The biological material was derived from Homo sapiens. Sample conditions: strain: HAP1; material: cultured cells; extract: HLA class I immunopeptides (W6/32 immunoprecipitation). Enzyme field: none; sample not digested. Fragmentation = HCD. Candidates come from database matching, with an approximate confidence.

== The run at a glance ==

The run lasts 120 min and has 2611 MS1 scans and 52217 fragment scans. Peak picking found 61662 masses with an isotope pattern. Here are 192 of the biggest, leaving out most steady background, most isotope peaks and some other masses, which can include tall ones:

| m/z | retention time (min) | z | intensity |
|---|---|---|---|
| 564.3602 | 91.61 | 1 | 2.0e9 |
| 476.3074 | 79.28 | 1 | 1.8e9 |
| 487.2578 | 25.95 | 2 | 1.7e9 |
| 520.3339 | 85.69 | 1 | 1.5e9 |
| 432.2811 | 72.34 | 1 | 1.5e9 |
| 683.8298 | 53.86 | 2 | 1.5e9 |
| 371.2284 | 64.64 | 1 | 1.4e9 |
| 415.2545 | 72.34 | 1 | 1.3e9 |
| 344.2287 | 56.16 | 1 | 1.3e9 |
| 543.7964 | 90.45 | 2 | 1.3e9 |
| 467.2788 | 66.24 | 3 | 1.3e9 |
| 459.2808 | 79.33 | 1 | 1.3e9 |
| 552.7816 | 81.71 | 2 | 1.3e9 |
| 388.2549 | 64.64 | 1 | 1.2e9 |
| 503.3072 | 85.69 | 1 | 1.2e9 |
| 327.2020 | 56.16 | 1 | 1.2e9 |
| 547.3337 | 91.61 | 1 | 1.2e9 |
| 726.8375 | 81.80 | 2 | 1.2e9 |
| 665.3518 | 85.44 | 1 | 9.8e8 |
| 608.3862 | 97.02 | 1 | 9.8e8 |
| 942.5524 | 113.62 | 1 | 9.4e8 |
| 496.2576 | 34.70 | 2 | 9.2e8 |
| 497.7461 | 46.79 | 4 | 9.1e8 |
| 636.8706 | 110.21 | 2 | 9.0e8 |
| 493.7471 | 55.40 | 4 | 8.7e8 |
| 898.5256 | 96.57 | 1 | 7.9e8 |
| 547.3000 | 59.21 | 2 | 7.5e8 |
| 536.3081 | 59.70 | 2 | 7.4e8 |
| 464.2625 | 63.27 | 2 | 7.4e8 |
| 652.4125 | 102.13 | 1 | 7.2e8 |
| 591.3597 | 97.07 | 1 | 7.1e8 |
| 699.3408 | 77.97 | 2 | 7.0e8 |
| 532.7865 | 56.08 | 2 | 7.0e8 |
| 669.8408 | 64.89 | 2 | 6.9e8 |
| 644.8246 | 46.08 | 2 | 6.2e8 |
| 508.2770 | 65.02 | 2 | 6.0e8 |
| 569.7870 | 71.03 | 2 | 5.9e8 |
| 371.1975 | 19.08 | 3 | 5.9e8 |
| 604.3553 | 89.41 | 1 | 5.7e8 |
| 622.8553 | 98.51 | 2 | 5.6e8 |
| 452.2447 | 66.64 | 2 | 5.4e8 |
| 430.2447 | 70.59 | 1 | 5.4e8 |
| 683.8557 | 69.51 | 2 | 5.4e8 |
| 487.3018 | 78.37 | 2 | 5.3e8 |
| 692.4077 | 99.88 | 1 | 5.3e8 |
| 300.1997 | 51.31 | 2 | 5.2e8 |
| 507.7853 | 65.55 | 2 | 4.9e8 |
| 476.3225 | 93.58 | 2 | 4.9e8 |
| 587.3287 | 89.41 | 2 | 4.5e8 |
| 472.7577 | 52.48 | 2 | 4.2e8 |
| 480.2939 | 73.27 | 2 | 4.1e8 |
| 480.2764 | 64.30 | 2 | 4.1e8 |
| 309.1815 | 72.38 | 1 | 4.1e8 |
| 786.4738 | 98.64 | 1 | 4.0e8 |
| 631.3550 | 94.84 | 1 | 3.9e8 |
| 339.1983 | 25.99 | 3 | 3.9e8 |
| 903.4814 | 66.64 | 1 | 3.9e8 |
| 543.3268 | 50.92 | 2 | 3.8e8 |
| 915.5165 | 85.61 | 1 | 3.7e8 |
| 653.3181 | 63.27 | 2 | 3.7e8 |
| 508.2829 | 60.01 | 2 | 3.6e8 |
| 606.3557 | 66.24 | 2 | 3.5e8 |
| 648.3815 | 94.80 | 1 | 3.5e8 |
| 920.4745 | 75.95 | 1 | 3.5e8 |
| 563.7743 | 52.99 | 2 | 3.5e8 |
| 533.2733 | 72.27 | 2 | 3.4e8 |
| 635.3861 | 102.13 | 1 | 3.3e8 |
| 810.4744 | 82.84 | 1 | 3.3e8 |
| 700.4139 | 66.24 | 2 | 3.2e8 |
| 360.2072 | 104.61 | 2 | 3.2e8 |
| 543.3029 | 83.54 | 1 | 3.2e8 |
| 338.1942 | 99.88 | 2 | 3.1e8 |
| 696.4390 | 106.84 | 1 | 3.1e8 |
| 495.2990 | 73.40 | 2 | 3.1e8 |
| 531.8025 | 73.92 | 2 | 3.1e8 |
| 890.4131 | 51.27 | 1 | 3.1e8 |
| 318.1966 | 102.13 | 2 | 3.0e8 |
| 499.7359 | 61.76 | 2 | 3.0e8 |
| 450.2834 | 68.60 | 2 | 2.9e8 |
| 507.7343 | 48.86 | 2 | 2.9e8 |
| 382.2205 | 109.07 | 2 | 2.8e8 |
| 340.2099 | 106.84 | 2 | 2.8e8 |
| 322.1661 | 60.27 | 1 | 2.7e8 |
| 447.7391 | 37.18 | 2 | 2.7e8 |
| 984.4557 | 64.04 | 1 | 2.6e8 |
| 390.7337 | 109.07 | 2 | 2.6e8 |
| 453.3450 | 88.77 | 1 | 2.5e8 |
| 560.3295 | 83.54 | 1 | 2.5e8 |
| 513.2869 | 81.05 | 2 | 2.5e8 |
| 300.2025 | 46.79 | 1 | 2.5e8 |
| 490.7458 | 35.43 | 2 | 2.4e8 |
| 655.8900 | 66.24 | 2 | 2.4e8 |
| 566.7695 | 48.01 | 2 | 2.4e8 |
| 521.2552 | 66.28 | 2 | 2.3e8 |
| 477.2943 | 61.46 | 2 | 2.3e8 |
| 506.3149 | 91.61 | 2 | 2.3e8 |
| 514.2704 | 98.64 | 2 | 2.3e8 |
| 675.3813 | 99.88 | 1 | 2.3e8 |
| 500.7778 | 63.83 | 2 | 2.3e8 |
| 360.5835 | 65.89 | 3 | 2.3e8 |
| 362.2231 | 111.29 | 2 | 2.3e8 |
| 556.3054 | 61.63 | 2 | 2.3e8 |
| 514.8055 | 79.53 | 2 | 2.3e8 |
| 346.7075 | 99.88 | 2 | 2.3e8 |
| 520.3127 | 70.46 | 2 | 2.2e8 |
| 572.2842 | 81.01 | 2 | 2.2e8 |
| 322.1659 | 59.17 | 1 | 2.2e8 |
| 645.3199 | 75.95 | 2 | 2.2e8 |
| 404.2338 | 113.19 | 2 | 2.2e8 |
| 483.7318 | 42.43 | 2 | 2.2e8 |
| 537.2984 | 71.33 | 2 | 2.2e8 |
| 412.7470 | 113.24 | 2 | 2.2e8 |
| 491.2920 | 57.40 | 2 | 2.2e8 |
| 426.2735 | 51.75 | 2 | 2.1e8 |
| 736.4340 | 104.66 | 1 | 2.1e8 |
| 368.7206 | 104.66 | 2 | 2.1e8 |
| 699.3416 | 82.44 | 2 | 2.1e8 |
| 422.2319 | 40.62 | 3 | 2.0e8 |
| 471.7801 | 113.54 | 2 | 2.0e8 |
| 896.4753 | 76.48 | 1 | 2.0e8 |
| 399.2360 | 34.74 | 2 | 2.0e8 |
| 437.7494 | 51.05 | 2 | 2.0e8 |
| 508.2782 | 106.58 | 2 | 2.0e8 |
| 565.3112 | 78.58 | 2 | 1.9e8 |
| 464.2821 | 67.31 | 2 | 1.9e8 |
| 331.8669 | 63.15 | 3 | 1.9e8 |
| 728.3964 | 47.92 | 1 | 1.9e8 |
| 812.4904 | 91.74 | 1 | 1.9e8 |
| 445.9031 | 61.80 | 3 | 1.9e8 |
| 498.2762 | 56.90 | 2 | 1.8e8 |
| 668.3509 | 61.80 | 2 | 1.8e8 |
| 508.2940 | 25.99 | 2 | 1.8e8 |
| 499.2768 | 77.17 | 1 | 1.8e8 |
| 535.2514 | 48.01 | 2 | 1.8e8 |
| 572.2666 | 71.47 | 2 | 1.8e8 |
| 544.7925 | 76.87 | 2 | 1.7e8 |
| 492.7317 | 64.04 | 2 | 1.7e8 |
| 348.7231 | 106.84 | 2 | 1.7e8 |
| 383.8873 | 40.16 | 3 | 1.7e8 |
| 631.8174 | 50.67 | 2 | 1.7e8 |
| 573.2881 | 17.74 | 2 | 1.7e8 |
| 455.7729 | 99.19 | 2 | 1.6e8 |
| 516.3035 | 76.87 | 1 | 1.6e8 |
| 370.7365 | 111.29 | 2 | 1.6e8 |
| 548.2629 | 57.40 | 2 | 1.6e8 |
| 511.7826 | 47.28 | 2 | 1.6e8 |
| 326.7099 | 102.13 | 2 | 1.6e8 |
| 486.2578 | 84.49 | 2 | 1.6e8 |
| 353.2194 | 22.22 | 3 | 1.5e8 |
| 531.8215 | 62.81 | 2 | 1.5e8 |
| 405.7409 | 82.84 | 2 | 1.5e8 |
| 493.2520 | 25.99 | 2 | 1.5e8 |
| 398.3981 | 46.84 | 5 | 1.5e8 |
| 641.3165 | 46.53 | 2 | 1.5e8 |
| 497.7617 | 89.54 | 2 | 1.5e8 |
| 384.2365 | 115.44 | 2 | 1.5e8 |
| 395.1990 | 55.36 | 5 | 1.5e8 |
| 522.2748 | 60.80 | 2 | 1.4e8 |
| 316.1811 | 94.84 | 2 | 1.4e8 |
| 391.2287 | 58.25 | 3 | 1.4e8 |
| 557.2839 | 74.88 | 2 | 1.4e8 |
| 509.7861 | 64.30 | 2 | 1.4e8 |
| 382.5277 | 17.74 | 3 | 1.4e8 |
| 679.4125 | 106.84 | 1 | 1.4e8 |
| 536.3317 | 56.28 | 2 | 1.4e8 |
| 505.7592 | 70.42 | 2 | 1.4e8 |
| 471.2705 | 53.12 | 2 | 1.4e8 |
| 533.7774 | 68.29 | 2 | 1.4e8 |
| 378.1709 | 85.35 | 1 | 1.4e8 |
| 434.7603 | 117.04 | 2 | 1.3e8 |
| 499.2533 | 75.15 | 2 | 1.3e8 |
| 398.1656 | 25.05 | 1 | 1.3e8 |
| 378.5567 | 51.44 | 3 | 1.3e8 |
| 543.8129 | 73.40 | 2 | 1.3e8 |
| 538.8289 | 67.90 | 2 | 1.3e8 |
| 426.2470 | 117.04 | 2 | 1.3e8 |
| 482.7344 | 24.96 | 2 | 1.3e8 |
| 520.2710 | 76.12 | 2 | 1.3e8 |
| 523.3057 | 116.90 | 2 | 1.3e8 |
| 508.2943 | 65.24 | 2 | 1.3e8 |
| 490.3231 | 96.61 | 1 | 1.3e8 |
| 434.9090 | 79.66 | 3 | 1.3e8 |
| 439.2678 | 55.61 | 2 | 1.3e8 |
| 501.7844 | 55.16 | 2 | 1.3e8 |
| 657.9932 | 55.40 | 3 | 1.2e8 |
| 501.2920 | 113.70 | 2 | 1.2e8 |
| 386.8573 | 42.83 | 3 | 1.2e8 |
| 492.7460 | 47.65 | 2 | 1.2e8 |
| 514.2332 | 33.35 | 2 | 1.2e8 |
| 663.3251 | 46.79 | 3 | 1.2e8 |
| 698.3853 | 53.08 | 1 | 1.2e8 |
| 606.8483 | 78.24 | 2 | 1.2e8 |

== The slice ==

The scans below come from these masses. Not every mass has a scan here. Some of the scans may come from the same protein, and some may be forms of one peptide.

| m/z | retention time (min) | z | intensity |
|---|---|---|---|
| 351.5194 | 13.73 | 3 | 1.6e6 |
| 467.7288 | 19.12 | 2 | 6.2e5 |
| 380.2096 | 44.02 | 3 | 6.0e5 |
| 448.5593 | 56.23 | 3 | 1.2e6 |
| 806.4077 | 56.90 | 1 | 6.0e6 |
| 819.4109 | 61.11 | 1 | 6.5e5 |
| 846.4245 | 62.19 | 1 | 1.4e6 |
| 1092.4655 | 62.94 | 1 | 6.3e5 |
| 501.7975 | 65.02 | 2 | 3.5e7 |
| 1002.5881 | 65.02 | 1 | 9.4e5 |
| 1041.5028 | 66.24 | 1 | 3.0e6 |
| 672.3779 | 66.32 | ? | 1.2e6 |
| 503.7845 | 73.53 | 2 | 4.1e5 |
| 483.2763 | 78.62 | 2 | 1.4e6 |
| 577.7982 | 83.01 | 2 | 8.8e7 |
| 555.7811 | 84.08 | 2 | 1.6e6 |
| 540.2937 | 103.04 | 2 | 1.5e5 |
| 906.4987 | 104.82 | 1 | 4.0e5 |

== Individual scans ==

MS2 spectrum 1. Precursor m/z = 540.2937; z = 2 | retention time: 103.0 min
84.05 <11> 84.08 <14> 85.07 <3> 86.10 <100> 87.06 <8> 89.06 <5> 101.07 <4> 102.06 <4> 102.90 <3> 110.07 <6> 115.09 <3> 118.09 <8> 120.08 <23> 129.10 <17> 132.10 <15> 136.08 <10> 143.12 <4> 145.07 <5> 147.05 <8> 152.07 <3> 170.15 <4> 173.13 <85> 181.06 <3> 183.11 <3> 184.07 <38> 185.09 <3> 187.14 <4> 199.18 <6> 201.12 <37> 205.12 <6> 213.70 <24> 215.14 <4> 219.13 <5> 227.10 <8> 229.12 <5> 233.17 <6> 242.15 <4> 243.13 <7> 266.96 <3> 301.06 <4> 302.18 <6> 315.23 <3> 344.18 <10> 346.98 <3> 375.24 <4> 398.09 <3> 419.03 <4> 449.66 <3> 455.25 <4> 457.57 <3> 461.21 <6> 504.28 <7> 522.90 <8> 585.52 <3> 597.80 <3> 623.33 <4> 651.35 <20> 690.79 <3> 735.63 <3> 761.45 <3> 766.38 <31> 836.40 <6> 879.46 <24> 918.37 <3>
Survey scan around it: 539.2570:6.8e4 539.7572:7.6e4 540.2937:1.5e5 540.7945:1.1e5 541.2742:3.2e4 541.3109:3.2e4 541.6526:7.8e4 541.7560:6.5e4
Annotation: 132.10 is y1 +L, 219.13 is y2 +S, 375.24 is y3 +R, 504.28 is y4 +E, 651.35 is y5 +F, 766.38 is y6 +D, 879.46 is y7 +L, 201.12 is b2 +SL, 183.11 is b2-H2O, 173.13 is a2, 229.12 is internal LD, 84.05 is imm E-H2O, 86.10 is imm L/I, 102.06 is imm E, 120.08 is imm F
Assignment: SLLDFERSL - 99%
From: BLOC-2 complex member HPS3 (HPS3, Q969F9)

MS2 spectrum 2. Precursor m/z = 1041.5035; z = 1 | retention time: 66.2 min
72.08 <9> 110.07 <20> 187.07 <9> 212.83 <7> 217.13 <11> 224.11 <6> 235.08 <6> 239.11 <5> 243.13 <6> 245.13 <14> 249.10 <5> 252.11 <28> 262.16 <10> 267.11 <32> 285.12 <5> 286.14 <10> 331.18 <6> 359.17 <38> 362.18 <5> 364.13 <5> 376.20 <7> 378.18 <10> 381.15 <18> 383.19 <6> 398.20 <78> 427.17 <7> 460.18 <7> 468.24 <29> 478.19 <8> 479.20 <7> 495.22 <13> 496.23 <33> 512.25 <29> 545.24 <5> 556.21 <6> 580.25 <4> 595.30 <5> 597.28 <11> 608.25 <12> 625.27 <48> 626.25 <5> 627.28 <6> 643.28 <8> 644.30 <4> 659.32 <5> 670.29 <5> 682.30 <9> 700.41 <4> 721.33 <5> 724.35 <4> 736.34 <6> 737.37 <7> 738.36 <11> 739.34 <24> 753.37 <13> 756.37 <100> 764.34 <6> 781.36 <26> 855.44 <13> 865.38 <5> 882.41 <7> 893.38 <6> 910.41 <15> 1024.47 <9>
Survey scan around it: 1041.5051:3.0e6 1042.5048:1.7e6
Annotation: 398.20 is y3 +HEI, 512.25 is y4 +N, 659.32 is y5 +F, 756.37 is y6 +P, 855.44 is y7 +V, 187.07 is b2 +GE, 286.14 is b3 +V, 383.19 is b4 +P, 644.30 is b6 +FN, 781.36 is b7 +H, 910.41 is b8 +E, 243.13 is y2-H2O, 495.22 is y4-NH3, 738.36 is y6-H2O, 739.34 is y6-NH3, 627.28 is b6-NH3, 764.34 is b7-NH3, 893.38 is b8-NH3, 753.37 is a7, 882.41 is a8, 1024.47 is prec-NH3, 217.13 is internal PF-CO, 224.11 is internal NH-CO, 239.11 is internal HE-CO, 245.13 is internal PF, 249.10 is internal HE-H2O, 252.11 is internal NH, 267.11 is internal HE, 359.17 is internal PFN, 381.15 is internal NHE, 496.23 is internal PFNH, 625.27 is internal PFNHE, 72.08 is imm V, 110.07 is imm H
Assignment: GEVPFNHEI - 99%
From: COP9 signalosome complex subunit 6 (COPS6, Q7L5N1)

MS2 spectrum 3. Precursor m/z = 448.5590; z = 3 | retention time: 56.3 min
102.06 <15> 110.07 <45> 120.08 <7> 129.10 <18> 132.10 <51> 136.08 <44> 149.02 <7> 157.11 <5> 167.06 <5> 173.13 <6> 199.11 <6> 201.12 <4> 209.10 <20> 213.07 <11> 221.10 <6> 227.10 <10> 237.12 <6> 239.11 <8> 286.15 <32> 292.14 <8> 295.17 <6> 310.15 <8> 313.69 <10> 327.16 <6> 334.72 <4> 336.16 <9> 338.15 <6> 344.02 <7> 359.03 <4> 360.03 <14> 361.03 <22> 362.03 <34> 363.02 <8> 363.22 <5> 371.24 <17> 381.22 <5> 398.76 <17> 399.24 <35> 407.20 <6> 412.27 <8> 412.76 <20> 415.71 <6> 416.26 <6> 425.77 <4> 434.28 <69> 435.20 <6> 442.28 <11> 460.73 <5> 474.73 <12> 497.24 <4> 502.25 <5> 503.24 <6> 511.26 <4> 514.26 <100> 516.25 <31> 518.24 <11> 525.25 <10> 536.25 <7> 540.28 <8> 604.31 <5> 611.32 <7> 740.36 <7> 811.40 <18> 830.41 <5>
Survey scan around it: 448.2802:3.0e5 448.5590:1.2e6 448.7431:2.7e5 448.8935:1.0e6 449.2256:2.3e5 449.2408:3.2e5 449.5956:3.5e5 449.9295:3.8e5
Annotation: 132.10 is y1 +I, 295.17 is y2 +Y, 604.31 is y5 +AHT, 830.41 is y7 +PE, 415.71 is y7++, 286.15 is b2 +RE, 399.24 is b3 +L, 514.26 is b4 +D, 611.32 is b5 +P, 740.36 is b6 +E, 811.40 is b7 +A, 474.73 is b8++ +H, 525.25 is b9++ +T, 381.22 is b3-H2O, 497.24 is b4-NH3, 516.25 is b9-H2O++, 371.24 is a3, 199.11 is internal PE-CO, 209.10 is internal AH, 221.10 is internal HT-H2O, 227.10 is internal PE, 239.11 is internal HT, 292.14 is internal AHT-H2O, 310.15 is internal AHT, 338.15 is internal EAH, 435.20 is internal PEAH, 536.25 is internal PEAHT, 102.06 is imm E, 110.07 is imm H, 136.08 is imm Y
Assignment: RELDPEAHTYI - 99%
From: Melanoma-associated antigen E1 (MAGEE1, Q9HCI5)

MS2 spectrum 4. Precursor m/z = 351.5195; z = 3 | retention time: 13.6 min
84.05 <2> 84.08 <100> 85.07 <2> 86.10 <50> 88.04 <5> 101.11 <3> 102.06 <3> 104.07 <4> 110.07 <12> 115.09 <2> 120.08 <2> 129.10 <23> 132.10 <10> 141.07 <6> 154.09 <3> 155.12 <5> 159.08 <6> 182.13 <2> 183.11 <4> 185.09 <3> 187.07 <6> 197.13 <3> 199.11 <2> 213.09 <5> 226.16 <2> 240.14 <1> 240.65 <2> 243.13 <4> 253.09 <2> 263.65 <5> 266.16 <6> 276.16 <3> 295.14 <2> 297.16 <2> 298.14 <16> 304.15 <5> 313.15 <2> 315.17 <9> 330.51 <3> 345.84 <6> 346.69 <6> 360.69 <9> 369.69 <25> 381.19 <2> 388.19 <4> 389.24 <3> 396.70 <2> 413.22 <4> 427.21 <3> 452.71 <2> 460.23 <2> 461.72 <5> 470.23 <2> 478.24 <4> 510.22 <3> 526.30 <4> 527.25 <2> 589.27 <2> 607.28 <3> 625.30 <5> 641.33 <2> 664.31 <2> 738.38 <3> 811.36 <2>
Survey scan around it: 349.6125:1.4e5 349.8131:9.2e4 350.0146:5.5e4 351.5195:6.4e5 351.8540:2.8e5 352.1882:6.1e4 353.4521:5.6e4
Annotation: 132.10 is y1 +L, 389.24 is y3 +KE, 526.30 is y4 +H, 263.65 is y4++, 641.33 is y5 +D, 738.38 is y6 +P, 369.69 is y6++, 427.21 is y7++ +D, 315.17 is b3 +KAD, 527.25 is b5 +PD, 664.31 is b6 +H, 396.70 is b7++ +K, 243.13 is y2-H2O, 360.69 is y6-H2O++, 182.13 is b2-H2O, 183.11 is b2-NH3, 297.16 is b3-H2O, 298.14 is b3-NH3, 510.22 is b5-NH3, 388.19 is b7-NH3++, 452.71 is b8-NH3++, 101.11 is a1, 345.84 is prec-NH3+++, 159.08 is internal AD-CO, 185.09 is internal DP-CO, 187.07 is internal AD, 213.09 is internal DP, 253.09 is internal DH, 266.16 is internal HK, 381.19 is internal DHK, 478.24 is internal PDHK, 607.28 is internal PDHKE, 84.05 is imm E-H2O, 84.08 is imm K-NH3, 86.10 is imm L/I, 88.04 is imm D, 102.06 is imm E, 110.07 is imm H
Assignment: KADPDHKEL - 99%
From: Homeobox protein HMX3 (HMX3, A6NHT5)

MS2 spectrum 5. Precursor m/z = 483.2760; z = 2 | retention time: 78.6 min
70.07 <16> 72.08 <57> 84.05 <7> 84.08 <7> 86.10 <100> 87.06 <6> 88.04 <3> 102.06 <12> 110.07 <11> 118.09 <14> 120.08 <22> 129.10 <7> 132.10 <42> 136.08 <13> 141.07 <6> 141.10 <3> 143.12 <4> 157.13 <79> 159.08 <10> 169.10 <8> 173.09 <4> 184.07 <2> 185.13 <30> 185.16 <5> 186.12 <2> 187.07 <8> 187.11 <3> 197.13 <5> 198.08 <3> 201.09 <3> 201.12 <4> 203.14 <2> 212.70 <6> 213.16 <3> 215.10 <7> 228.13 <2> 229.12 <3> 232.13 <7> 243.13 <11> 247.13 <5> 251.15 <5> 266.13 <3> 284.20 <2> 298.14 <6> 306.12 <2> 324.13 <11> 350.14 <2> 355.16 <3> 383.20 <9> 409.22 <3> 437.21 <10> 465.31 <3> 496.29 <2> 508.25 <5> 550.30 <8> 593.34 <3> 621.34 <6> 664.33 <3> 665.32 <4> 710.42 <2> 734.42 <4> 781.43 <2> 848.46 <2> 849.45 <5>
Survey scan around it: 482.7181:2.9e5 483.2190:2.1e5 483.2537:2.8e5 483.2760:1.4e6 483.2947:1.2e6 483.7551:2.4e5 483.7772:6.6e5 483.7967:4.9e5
Annotation: 118.09 is y1 +V, 232.13 is y2 +N, 781.43 is y7, 185.13 is b2 +AL, 508.25 is b5 +GEH, 621.34 is b6 +L, 734.42 is b7 +L, 848.46 is b8 +N, 215.10 is y2-NH3, 157.13 is a2, 593.34 is a6, 159.08 is internal GE-CO, 187.07 is internal GE, 228.13 is internal LN, 251.15 is internal HL, 306.12 is internal GEH-H2O, 324.13 is internal GEH, 437.21 is internal LGEH, 72.08 is imm V, 84.05 is imm E-H2O, 86.10 is imm L/I, 87.06 is imm N, 102.06 is imm E, 110.07 is imm H
Assignment: ALGEHLLNV - 95%
From: Bromodomain adjacent to zinc finger domain protein 2B (BAZ2B, Q9UIF8)

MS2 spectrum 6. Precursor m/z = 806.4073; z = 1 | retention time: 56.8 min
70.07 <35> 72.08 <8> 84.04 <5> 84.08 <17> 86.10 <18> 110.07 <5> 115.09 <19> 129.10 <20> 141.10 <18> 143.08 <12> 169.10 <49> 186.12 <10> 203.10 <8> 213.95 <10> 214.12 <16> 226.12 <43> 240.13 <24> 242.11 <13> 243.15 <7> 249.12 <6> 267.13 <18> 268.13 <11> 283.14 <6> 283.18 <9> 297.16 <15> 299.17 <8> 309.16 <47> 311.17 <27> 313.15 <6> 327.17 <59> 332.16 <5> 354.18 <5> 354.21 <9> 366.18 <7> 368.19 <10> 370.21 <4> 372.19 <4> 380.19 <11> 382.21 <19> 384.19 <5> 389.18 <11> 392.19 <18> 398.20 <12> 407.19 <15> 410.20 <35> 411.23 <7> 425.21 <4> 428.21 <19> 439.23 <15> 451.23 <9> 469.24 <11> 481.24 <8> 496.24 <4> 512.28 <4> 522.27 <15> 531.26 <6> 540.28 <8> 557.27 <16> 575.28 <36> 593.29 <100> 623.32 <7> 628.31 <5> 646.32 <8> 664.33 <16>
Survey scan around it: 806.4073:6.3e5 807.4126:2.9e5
Annotation: 267.13 is y2 +TF, 425.21 is y4 +GT, 496.24 is y5 +A, 593.29 is y6 +P, 664.33 is y7 +A, 143.08 is b2 +AA, 214.12 is b3 +A, 311.17 is b4 +P, 382.21 is b5 +A, 439.23 is b6 +G, 540.28 is b7 +T, 249.12 is y2-H2O, 407.19 is y4-H2O, 575.28 is y6-H2O, 646.32 is y7-H2O, 522.27 is b7-H2O, 623.32 is b8-H2O, 115.09 is a2, 186.12 is a3, 283.18 is a4, 354.21 is a5, 411.23 is a6, 512.28 is a7, 226.12 is internal PAG, 240.13 is internal AAP, 297.16 is internal APAG, 327.17 is internal PAGT, 428.21 is internal PAGTT, 70.07 is imm P
Assignment: AAAPAGTTF - 99%
From: RNA-binding protein 38 (RBM38, Q9H0Z9)

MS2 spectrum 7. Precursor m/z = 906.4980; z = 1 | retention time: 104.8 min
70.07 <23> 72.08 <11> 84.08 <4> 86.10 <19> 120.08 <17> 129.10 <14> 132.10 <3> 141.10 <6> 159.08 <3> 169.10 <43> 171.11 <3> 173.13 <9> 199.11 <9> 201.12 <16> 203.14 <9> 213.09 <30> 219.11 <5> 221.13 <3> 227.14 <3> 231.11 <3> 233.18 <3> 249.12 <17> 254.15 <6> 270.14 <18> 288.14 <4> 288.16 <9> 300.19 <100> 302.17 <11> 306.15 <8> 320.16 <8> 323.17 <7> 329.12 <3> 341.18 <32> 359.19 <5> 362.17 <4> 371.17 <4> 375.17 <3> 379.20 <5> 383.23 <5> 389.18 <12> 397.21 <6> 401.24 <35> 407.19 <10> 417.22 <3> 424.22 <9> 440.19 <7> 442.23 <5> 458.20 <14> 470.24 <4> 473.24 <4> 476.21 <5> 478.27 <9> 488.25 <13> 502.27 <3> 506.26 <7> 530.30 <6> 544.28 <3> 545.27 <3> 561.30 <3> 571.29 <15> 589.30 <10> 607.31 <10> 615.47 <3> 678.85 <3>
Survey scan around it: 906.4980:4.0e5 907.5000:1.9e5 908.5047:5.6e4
Annotation: 132.10 is y1 +L, 203.14 is y2 +A, 300.19 is y3 +P, 401.24 is y4 +T, 201.12 is b2 +SL, 288.16 is b3 +S, 359.19 is b4 +A, 506.26 is b5 +F, 607.31 is b6 +T, 383.23 is y4-H2O, 530.30 is y5-H2O, 341.18 is b4-H2O, 488.25 is b5-H2O, 589.30 is b6-H2O, 173.13 is a2, 478.27 is a5, 141.10 is internal PA-CO, 159.08 is internal SA, 169.10 is internal PA, 171.11 is internal TP-CO, 199.11 is internal TP, 219.11 is internal AF, 221.13 is internal FT-CO, 231.11 is internal FT-H2O, 249.12 is internal FT, 270.14 is internal TPA, 288.14 is internal SAF-H2O, 306.15 is internal SAF, 320.16 is internal AFT, 407.19 is internal SAFT, 417.22 is internal AFTP, 70.07 is imm P, 86.10 is imm L/I, 120.08 is imm F
Assignment: SLSAFTPAL - 99%
From: Germinal-center associated nuclear protein (MCM3AP, O60318)

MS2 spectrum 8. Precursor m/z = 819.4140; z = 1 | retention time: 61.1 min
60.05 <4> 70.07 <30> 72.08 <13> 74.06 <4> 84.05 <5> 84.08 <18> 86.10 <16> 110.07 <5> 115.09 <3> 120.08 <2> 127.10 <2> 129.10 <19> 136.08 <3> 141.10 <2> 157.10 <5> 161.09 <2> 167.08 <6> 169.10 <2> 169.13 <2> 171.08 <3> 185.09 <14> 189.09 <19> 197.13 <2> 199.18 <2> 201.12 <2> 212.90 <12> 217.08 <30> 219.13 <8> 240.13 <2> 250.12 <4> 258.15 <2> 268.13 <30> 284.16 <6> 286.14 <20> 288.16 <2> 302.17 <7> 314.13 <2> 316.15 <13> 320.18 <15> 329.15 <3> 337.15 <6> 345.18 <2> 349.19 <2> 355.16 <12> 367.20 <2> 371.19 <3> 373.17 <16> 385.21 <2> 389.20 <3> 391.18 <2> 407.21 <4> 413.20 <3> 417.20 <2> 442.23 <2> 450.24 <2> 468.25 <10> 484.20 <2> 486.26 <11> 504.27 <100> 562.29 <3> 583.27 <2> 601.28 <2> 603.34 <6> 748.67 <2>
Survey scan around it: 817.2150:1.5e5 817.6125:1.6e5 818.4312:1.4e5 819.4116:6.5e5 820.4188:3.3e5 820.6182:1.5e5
Annotation: 219.13 is y2 +SL, 320.18 is y3 +T, 407.21 is y4 +S, 504.27 is y5 +P, 603.34 is y6 +V, 217.08 is b2 +SE, 316.15 is b3 +V, 413.20 is b4 +P, 601.28 is b6 +ST, 201.12 is y2-H2O, 302.17 is y3-H2O, 389.20 is y4-H2O, 486.26 is y5-H2O, 583.27 is b6-H2O, 60.05 is a1, 189.09 is a2, 288.16 is a3, 385.21 is a4, 157.10 is internal PS-CO, 167.08 is internal PS-H2O, 169.13 is internal VP-CO, 185.09 is internal PS, 197.13 is internal VP, 268.13 is internal PST-H2O, 284.16 is internal VPS, 286.14 is internal PST, 373.17 is internal PSTS, 70.07 is imm P, 72.08 is imm V, 74.06 is imm T, 84.05 is imm E-H2O, 86.10 is imm L/I
Assignment: SEVPSTSL - 99%
From: Melanoma-associated antigen E1 (MAGEE1, Q9HCI5)

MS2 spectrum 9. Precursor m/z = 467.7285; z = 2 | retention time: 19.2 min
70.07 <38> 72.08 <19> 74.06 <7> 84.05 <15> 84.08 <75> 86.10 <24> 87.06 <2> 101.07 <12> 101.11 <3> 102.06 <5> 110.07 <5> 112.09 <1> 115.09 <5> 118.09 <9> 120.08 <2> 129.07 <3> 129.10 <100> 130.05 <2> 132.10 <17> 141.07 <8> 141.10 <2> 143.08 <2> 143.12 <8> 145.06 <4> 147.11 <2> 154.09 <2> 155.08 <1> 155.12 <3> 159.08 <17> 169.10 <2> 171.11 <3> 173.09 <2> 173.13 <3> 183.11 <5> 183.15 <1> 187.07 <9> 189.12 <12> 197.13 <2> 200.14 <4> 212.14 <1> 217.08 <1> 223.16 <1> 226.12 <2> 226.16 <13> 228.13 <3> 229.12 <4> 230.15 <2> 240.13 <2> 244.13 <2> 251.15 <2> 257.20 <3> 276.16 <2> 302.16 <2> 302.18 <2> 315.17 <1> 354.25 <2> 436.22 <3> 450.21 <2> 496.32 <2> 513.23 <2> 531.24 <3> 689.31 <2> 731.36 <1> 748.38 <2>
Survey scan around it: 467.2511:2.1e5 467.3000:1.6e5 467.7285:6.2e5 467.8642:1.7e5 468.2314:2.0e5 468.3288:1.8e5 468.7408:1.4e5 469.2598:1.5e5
Annotation: 132.10 is y1 +L, 189.12 is y2 +G, 276.16 is y3 +S, 748.38 is y7, 187.07 is b2 +GE, 315.17 is b3 +K, 531.24 is b5 +SE, 171.11 is y2-H2O, 731.36 is y7-NH3, 513.23 is b5-H2O, 159.08 is a2, 84.05 is imm E-H2O, 84.08 is imm K-NH3, 86.10 is imm L/I, 101.07 is imm Q, 101.11 is imm K, 102.06 is imm E
Assignment: GEKSEQSGL - 95%
From: BLOC-2 complex member HPS3 (HPS3, Q969F9)

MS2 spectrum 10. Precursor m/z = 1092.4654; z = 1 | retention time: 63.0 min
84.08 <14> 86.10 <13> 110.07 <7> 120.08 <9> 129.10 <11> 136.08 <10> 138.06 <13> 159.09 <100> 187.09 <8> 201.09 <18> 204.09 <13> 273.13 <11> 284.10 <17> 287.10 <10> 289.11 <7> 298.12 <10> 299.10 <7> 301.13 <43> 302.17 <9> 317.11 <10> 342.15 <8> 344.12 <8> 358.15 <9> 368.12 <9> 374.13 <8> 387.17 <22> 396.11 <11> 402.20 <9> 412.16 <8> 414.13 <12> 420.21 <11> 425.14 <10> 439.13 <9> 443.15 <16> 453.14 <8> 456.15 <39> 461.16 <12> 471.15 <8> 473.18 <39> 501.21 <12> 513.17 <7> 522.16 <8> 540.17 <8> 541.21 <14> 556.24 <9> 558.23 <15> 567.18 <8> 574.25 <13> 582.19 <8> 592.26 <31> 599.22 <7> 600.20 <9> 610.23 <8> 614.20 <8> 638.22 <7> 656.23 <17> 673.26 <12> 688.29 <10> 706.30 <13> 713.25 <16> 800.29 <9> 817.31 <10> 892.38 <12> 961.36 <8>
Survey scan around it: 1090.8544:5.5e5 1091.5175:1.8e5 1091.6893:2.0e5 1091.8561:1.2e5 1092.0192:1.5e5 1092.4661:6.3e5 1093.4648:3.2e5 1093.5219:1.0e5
Annotation: 420.21 is y5, 592.26 is y7 +GD, 706.30 is y8 +N, 892.38 is y9 +W, 201.09 is b2 +AE, 387.17 is b3 +W, 501.21 is b4 +N, 558.23 is b5 +G, 673.26 is b6 +D, 817.31 is b8 +GS, 961.36 is b10 +GS, 402.20 is y5-H2O, 574.25 is y7-H2O, 688.29 is y8-H2O, 541.21 is b5-NH3, 656.23 is b6-NH3, 713.25 is b7-NH3, 800.29 is b8-NH3, 273.13 is internal WN-CO, 287.10 is internal NGD, 289.11 is internal GSGS, 301.13 is internal WN, 317.11 is internal GDGS, 344.12 is internal NGDG, 358.15 is internal WNG, 473.18 is internal WNGD, 86.10 is imm L/I, 159.09 is imm W
Assignment: AEWNGDGSGSL - 99%
From: Kinesin light chain 2 (KLC2, Q9H0B6)

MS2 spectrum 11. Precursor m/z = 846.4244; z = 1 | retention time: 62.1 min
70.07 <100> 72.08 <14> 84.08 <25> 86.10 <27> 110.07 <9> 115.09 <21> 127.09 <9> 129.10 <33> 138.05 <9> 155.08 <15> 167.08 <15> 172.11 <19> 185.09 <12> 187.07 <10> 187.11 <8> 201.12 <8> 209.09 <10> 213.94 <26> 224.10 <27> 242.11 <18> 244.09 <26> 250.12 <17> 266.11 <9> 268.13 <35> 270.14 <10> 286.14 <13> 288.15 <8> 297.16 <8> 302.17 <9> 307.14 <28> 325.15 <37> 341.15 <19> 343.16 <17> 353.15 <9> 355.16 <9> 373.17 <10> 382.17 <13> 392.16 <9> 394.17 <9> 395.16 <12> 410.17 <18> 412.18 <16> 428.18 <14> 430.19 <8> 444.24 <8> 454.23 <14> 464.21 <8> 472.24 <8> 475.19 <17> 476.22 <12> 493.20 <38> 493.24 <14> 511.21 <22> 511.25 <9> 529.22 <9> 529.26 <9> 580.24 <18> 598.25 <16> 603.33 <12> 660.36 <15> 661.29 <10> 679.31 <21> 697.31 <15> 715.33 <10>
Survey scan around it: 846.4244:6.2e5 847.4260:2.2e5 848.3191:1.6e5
Annotation: 603.33 is y6, 660.36 is y7 +G, 187.07 is b2 +GE, 244.09 is b3 +G, 341.15 is b4 +P, 428.18 is b5 +S, 529.22 is b6 +T, 715.33 is b8 +SV, 410.17 is b5-H2O, 511.21 is b6-H2O, 598.25 is b7-H2O, 697.31 is b8-H2O, 224.10 is internal GPS-H2O, 242.11 is internal GPS, 268.13 is internal PST-H2O, 270.14 is internal TSV-H2O, 286.14 is internal PST, 288.15 is internal TSV, 343.16 is internal GPST, 373.17 is internal PSTS, 472.24 is internal PSTSV, 70.07 is imm P, 72.08 is imm V, 86.10 is imm L/I
Assignment: GEGPSTSVL - 99%
From: Melanoma-associated antigen E1 (MAGEE1, Q9HCI5)

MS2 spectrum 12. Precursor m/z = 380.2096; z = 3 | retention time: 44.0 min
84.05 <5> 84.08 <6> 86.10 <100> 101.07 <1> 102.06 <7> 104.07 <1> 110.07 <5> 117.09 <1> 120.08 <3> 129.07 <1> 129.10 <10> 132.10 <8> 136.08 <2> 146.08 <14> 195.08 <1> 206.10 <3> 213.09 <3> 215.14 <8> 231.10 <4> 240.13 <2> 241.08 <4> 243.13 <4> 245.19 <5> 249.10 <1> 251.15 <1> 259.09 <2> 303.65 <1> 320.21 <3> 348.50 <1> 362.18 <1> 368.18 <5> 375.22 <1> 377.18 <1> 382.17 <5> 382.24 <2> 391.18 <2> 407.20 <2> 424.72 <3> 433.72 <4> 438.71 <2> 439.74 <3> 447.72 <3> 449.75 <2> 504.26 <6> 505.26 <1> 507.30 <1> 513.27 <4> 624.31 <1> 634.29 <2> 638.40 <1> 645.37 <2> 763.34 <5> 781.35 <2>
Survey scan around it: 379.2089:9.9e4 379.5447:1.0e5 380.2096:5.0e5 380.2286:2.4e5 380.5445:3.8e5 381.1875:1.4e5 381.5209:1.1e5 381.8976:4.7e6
Annotation: 132.10 is y1 +L, 245.19 is y2 +L, 382.24 is y3 +H, 638.40 is y5 +KQ, 513.27 is y8++ +EEE, 243.13 is b2 +LE, 447.72 is b7++, 504.26 is b8++ +L, 375.22 is y6-H2O++, 439.74 is y7-H2O++, 438.71 is b7-H2O++, 215.14 is a2, 231.10 is internal EE-CO, 241.08 is internal EE-H2O, 251.15 is internal HL, 259.09 is internal EE, 507.30 is internal KQHL, 84.05 is imm E-H2O, 84.08 is imm K-NH3, 86.10 is imm L/I, 101.07 is imm Q, 102.06 is imm E, 110.07 is imm H
Assignment: LEEEKQHLL - 99%
From: Kinesin light chain 2 (KLC2, Q9H0B6)

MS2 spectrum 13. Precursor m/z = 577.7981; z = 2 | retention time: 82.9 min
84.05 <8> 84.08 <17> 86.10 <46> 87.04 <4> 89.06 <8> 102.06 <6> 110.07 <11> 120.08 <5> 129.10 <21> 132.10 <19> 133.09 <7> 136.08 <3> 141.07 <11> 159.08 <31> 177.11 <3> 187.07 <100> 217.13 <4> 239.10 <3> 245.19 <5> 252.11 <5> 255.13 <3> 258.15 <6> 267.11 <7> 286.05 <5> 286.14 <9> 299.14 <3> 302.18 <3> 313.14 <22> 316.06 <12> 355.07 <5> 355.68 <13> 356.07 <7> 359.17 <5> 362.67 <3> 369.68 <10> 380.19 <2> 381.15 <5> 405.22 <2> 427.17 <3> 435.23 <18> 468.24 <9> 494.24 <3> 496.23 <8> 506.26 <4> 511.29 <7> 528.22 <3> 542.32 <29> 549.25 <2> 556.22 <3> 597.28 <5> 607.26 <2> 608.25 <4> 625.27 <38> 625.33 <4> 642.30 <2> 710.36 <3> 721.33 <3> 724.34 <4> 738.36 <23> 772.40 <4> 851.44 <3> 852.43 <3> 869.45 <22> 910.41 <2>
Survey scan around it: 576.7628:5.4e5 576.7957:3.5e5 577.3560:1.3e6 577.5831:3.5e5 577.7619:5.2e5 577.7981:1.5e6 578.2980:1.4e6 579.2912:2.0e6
Against scan 2, the neutral mass is about 113.09 Da heavier. Shared peaks include that scan's b2, b3 and b8. Moved by the same mass: that scan's y3 to 511.29 (y4 here), y4 to 625.33 (y5 here), y5 to 772.40 (y6 here), y6 to 869.45 (y7 here).
Annotation: 132.10 is y1 +L, 245.19 is y2 +I, 511.29 is y4 +HE, 625.33 is y5 +N, 772.40 is y6 +F, 869.45 is y7 +P, 435.23 is y7++, 187.07 is b2 +GE, 286.14 is b3 +V, 910.41 is b8, 851.44 is y7-H2O, 852.43 is y7-NH3, 159.08 is a2, 258.15 is a3, 252.11 is internal NH, 267.11 is internal HE, 359.17 is internal PFN, 380.19 is internal HEI, 381.15 is internal NHE, 494.24 is internal NHEI, 496.23 is internal PFNH, 528.22 is internal FNHE, 625.27 is internal PFNHE, 738.36 is internal PFNHEI, 84.05 is imm E-H2O, 86.10 is imm L/I, 102.06 is imm E, 110.07 is imm H, 120.08 is imm F
Assignment: GEVPFNHEIL - 99%
From: COP9 signalosome complex subunit 6 (COPS6, Q7L5N1)

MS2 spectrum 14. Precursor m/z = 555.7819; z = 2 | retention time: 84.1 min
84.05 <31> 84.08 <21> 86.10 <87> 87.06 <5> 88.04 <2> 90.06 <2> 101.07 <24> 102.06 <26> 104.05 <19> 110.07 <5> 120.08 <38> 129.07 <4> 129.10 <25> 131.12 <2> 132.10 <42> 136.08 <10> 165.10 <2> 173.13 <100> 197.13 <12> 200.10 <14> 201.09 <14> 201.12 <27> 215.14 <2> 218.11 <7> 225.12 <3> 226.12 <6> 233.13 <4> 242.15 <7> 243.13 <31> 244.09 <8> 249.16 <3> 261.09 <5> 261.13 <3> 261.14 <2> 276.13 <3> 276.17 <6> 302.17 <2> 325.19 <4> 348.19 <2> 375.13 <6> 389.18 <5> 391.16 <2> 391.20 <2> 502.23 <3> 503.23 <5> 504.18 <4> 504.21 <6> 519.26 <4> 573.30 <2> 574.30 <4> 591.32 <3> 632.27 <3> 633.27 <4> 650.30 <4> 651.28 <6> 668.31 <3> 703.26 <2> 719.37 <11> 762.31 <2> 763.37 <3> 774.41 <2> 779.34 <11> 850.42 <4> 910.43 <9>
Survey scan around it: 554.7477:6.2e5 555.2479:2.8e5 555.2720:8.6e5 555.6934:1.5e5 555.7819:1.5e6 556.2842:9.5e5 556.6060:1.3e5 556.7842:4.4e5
Annotation: 132.10 is y1 +L, 261.14 is y2 +E, 763.37 is y6, 910.43 is y7 +F, 201.12 is b2 +SL, 348.19 is b3 +F, 591.32 is b5 +KD, 719.37 is b6 +Q, 850.42 is b7 +M, 243.13 is y2-H2O, 502.23 is y4-H2O, 573.30 is b5-H2O, 173.13 is a2, 244.09 is internal DQ, 261.09 is internal ME, 276.17 is internal FK, 375.13 is internal DQM, 391.20 is internal FKD, 503.23 is internal KDQM, 504.18 is internal DQME, 519.26 is internal FKDQ, 84.05 is imm E-H2O, 84.08 is imm K-NH3, 86.10 is imm L/I, 88.04 is imm D, 101.07 is imm Q, 102.06 is imm E, 104.05 is imm M, 120.08 is imm F
Assignment: SLFKDQMEL - 99%
From: Importin-8 (IPO8, O15397)

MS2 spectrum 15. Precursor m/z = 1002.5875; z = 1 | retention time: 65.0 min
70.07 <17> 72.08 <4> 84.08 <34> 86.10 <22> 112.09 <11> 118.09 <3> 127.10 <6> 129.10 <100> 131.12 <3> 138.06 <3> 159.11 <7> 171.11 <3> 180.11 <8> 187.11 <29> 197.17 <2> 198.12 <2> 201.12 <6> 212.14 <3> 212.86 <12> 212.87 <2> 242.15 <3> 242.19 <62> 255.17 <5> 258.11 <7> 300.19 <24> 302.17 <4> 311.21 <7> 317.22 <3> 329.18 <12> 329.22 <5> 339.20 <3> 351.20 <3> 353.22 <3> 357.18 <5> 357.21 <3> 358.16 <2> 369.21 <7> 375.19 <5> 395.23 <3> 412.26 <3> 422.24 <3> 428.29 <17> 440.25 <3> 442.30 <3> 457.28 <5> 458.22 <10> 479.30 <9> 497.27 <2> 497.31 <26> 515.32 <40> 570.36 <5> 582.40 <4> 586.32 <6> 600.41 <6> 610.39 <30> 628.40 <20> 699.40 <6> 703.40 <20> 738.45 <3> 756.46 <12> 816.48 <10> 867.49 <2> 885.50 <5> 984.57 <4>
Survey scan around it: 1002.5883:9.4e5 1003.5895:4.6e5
Annotation: 118.09 is y1 +V, 375.19 is y3 +QE, 703.40 is y6 +KSI, 816.48 is y7 +L, 187.11 is b2 +SV, 300.19 is b3 +L, 428.29 is b4 +K, 515.32 is b5 +S, 628.40 is b6 +I, 756.46 is b7 +Q, 885.50 is b8 +E, 357.18 is y3-H2O, 497.31 is b5-H2O, 610.39 is b6-H2O, 738.45 is b7-H2O, 867.49 is b8-H2O, 159.11 is a2, 600.41 is a6, 984.57 is prec-H2O, 201.12 is internal SI, 242.15 is internal IQ, 242.19 is internal LK, 258.11 is internal QE, 311.21 is internal LKS-H2O, 329.18 is internal SIQ, 329.22 is internal LKS, 442.30 is internal LKSI, 457.28 is internal KSIQ, 458.22 is internal SIQE, 72.08 is imm V, 84.08 is imm K-NH3, 86.10 is imm L/I
Assignment: SVLKSIQEV - 99%
From: Exosome RNA helicase MTR4 (MTREX, P42285)

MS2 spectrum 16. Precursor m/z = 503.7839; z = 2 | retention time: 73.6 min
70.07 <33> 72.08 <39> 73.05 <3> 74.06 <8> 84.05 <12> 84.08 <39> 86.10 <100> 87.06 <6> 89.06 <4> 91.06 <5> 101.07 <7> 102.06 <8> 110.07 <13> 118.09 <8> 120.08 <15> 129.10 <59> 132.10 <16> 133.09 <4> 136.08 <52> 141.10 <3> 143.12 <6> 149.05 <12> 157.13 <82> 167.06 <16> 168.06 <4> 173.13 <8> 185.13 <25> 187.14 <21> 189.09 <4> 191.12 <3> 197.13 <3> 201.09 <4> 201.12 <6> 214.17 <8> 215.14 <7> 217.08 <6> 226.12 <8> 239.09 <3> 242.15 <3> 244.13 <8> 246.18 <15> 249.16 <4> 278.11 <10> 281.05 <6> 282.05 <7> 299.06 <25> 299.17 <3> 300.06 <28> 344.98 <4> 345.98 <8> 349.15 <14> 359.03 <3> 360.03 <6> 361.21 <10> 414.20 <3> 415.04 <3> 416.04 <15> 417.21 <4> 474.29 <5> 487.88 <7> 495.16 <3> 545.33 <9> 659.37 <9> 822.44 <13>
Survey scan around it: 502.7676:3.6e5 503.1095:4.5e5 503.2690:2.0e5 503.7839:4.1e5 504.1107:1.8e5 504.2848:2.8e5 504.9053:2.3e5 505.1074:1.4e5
Annotation: 118.09 is y1 +V, 246.18 is y2 +K, 361.21 is y3 +D, 474.29 is y4 +L, 545.33 is y5 +A, 659.37 is y6 +N, 822.44 is y7 +Y, 185.13 is b2 +AL, 157.13 is a2, 244.13 is internal DK, 278.11 is internal YN, 299.17 is internal NAL, 349.15 is internal YNA, 414.20 is internal NALD, 72.08 is imm V, 84.08 is imm K-NH3, 86.10 is imm L/I, 87.06 is imm N, 136.08 is imm Y
Assignment: ALYNALDKV - 99%
From: Dolichyl pyrophosphate Glc1Man9GlcNAc2 alpha-1,3-glucosyltransferase (ALG8, Q9BVK2)

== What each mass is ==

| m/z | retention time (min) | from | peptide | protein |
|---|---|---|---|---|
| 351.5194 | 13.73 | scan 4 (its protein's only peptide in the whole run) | KADPDHKEL | HMX3 (rests on one peptide) |
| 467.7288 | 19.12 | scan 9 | GEKSEQSGL | HPS3 |
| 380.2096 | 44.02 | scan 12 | LEEEKQHLL | KLC2 |
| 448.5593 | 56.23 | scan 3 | RELDPEAHTYI | MAGEE1 |
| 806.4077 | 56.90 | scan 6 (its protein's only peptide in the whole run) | AAAPAGTTF | RBM38 (rests on one peptide) |
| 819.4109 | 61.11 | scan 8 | SEVPSTSL | MAGEE1 |
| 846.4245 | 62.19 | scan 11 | GEGPSTSVL | MAGEE1 |
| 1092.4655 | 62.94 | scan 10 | AEWNGDGSGSL | KLC2 |
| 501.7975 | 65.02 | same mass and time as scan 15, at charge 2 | SVLKSIQEV | MTREX |
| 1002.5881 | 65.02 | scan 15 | SVLKSIQEV | MTREX |
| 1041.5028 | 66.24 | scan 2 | GEVPFNHEI | COPS6 |
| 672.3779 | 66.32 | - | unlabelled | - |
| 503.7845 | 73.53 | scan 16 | ALYNALDKV | ALG8 |
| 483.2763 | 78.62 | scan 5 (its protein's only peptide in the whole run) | ALGEHLLNV | BAZ2B (rests on one peptide) |
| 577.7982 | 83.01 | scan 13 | GEVPFNHEIL | COPS6 |
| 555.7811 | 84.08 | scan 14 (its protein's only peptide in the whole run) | SLFKDQMEL | IPO8 (rests on one peptide) |
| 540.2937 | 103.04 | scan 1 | SLLDFERSL | HPS3 |
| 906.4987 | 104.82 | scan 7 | SLSAFTPAL | MCM3AP |

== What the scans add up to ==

- Scans 1 and 9: 2 peptides of BLOC-2 complex member HPS3 (HPS3, Q969F9). These scans cover residues 171-179 and 262-270 of its 1004 residues.
- Scans 2 and 13: 2 peptides of COP9 signalosome complex subunit 6 (COPS6, Q7L5N1). These scans cover residues 248-257 of its 327 residues.
- Scans 3, 8 and 11: 3 peptides of Melanoma-associated antigen E1 (MAGEE1, Q9HCI5). These scans cover residues 157-164, 265-273 and 549-559 of its 957 residues.
- Scans 10 and 12: 2 peptides of Kinesin light chain 2 (KLC2, Q9H0B6). These scans cover residues 130-138 and 530-540 of its 622 residues.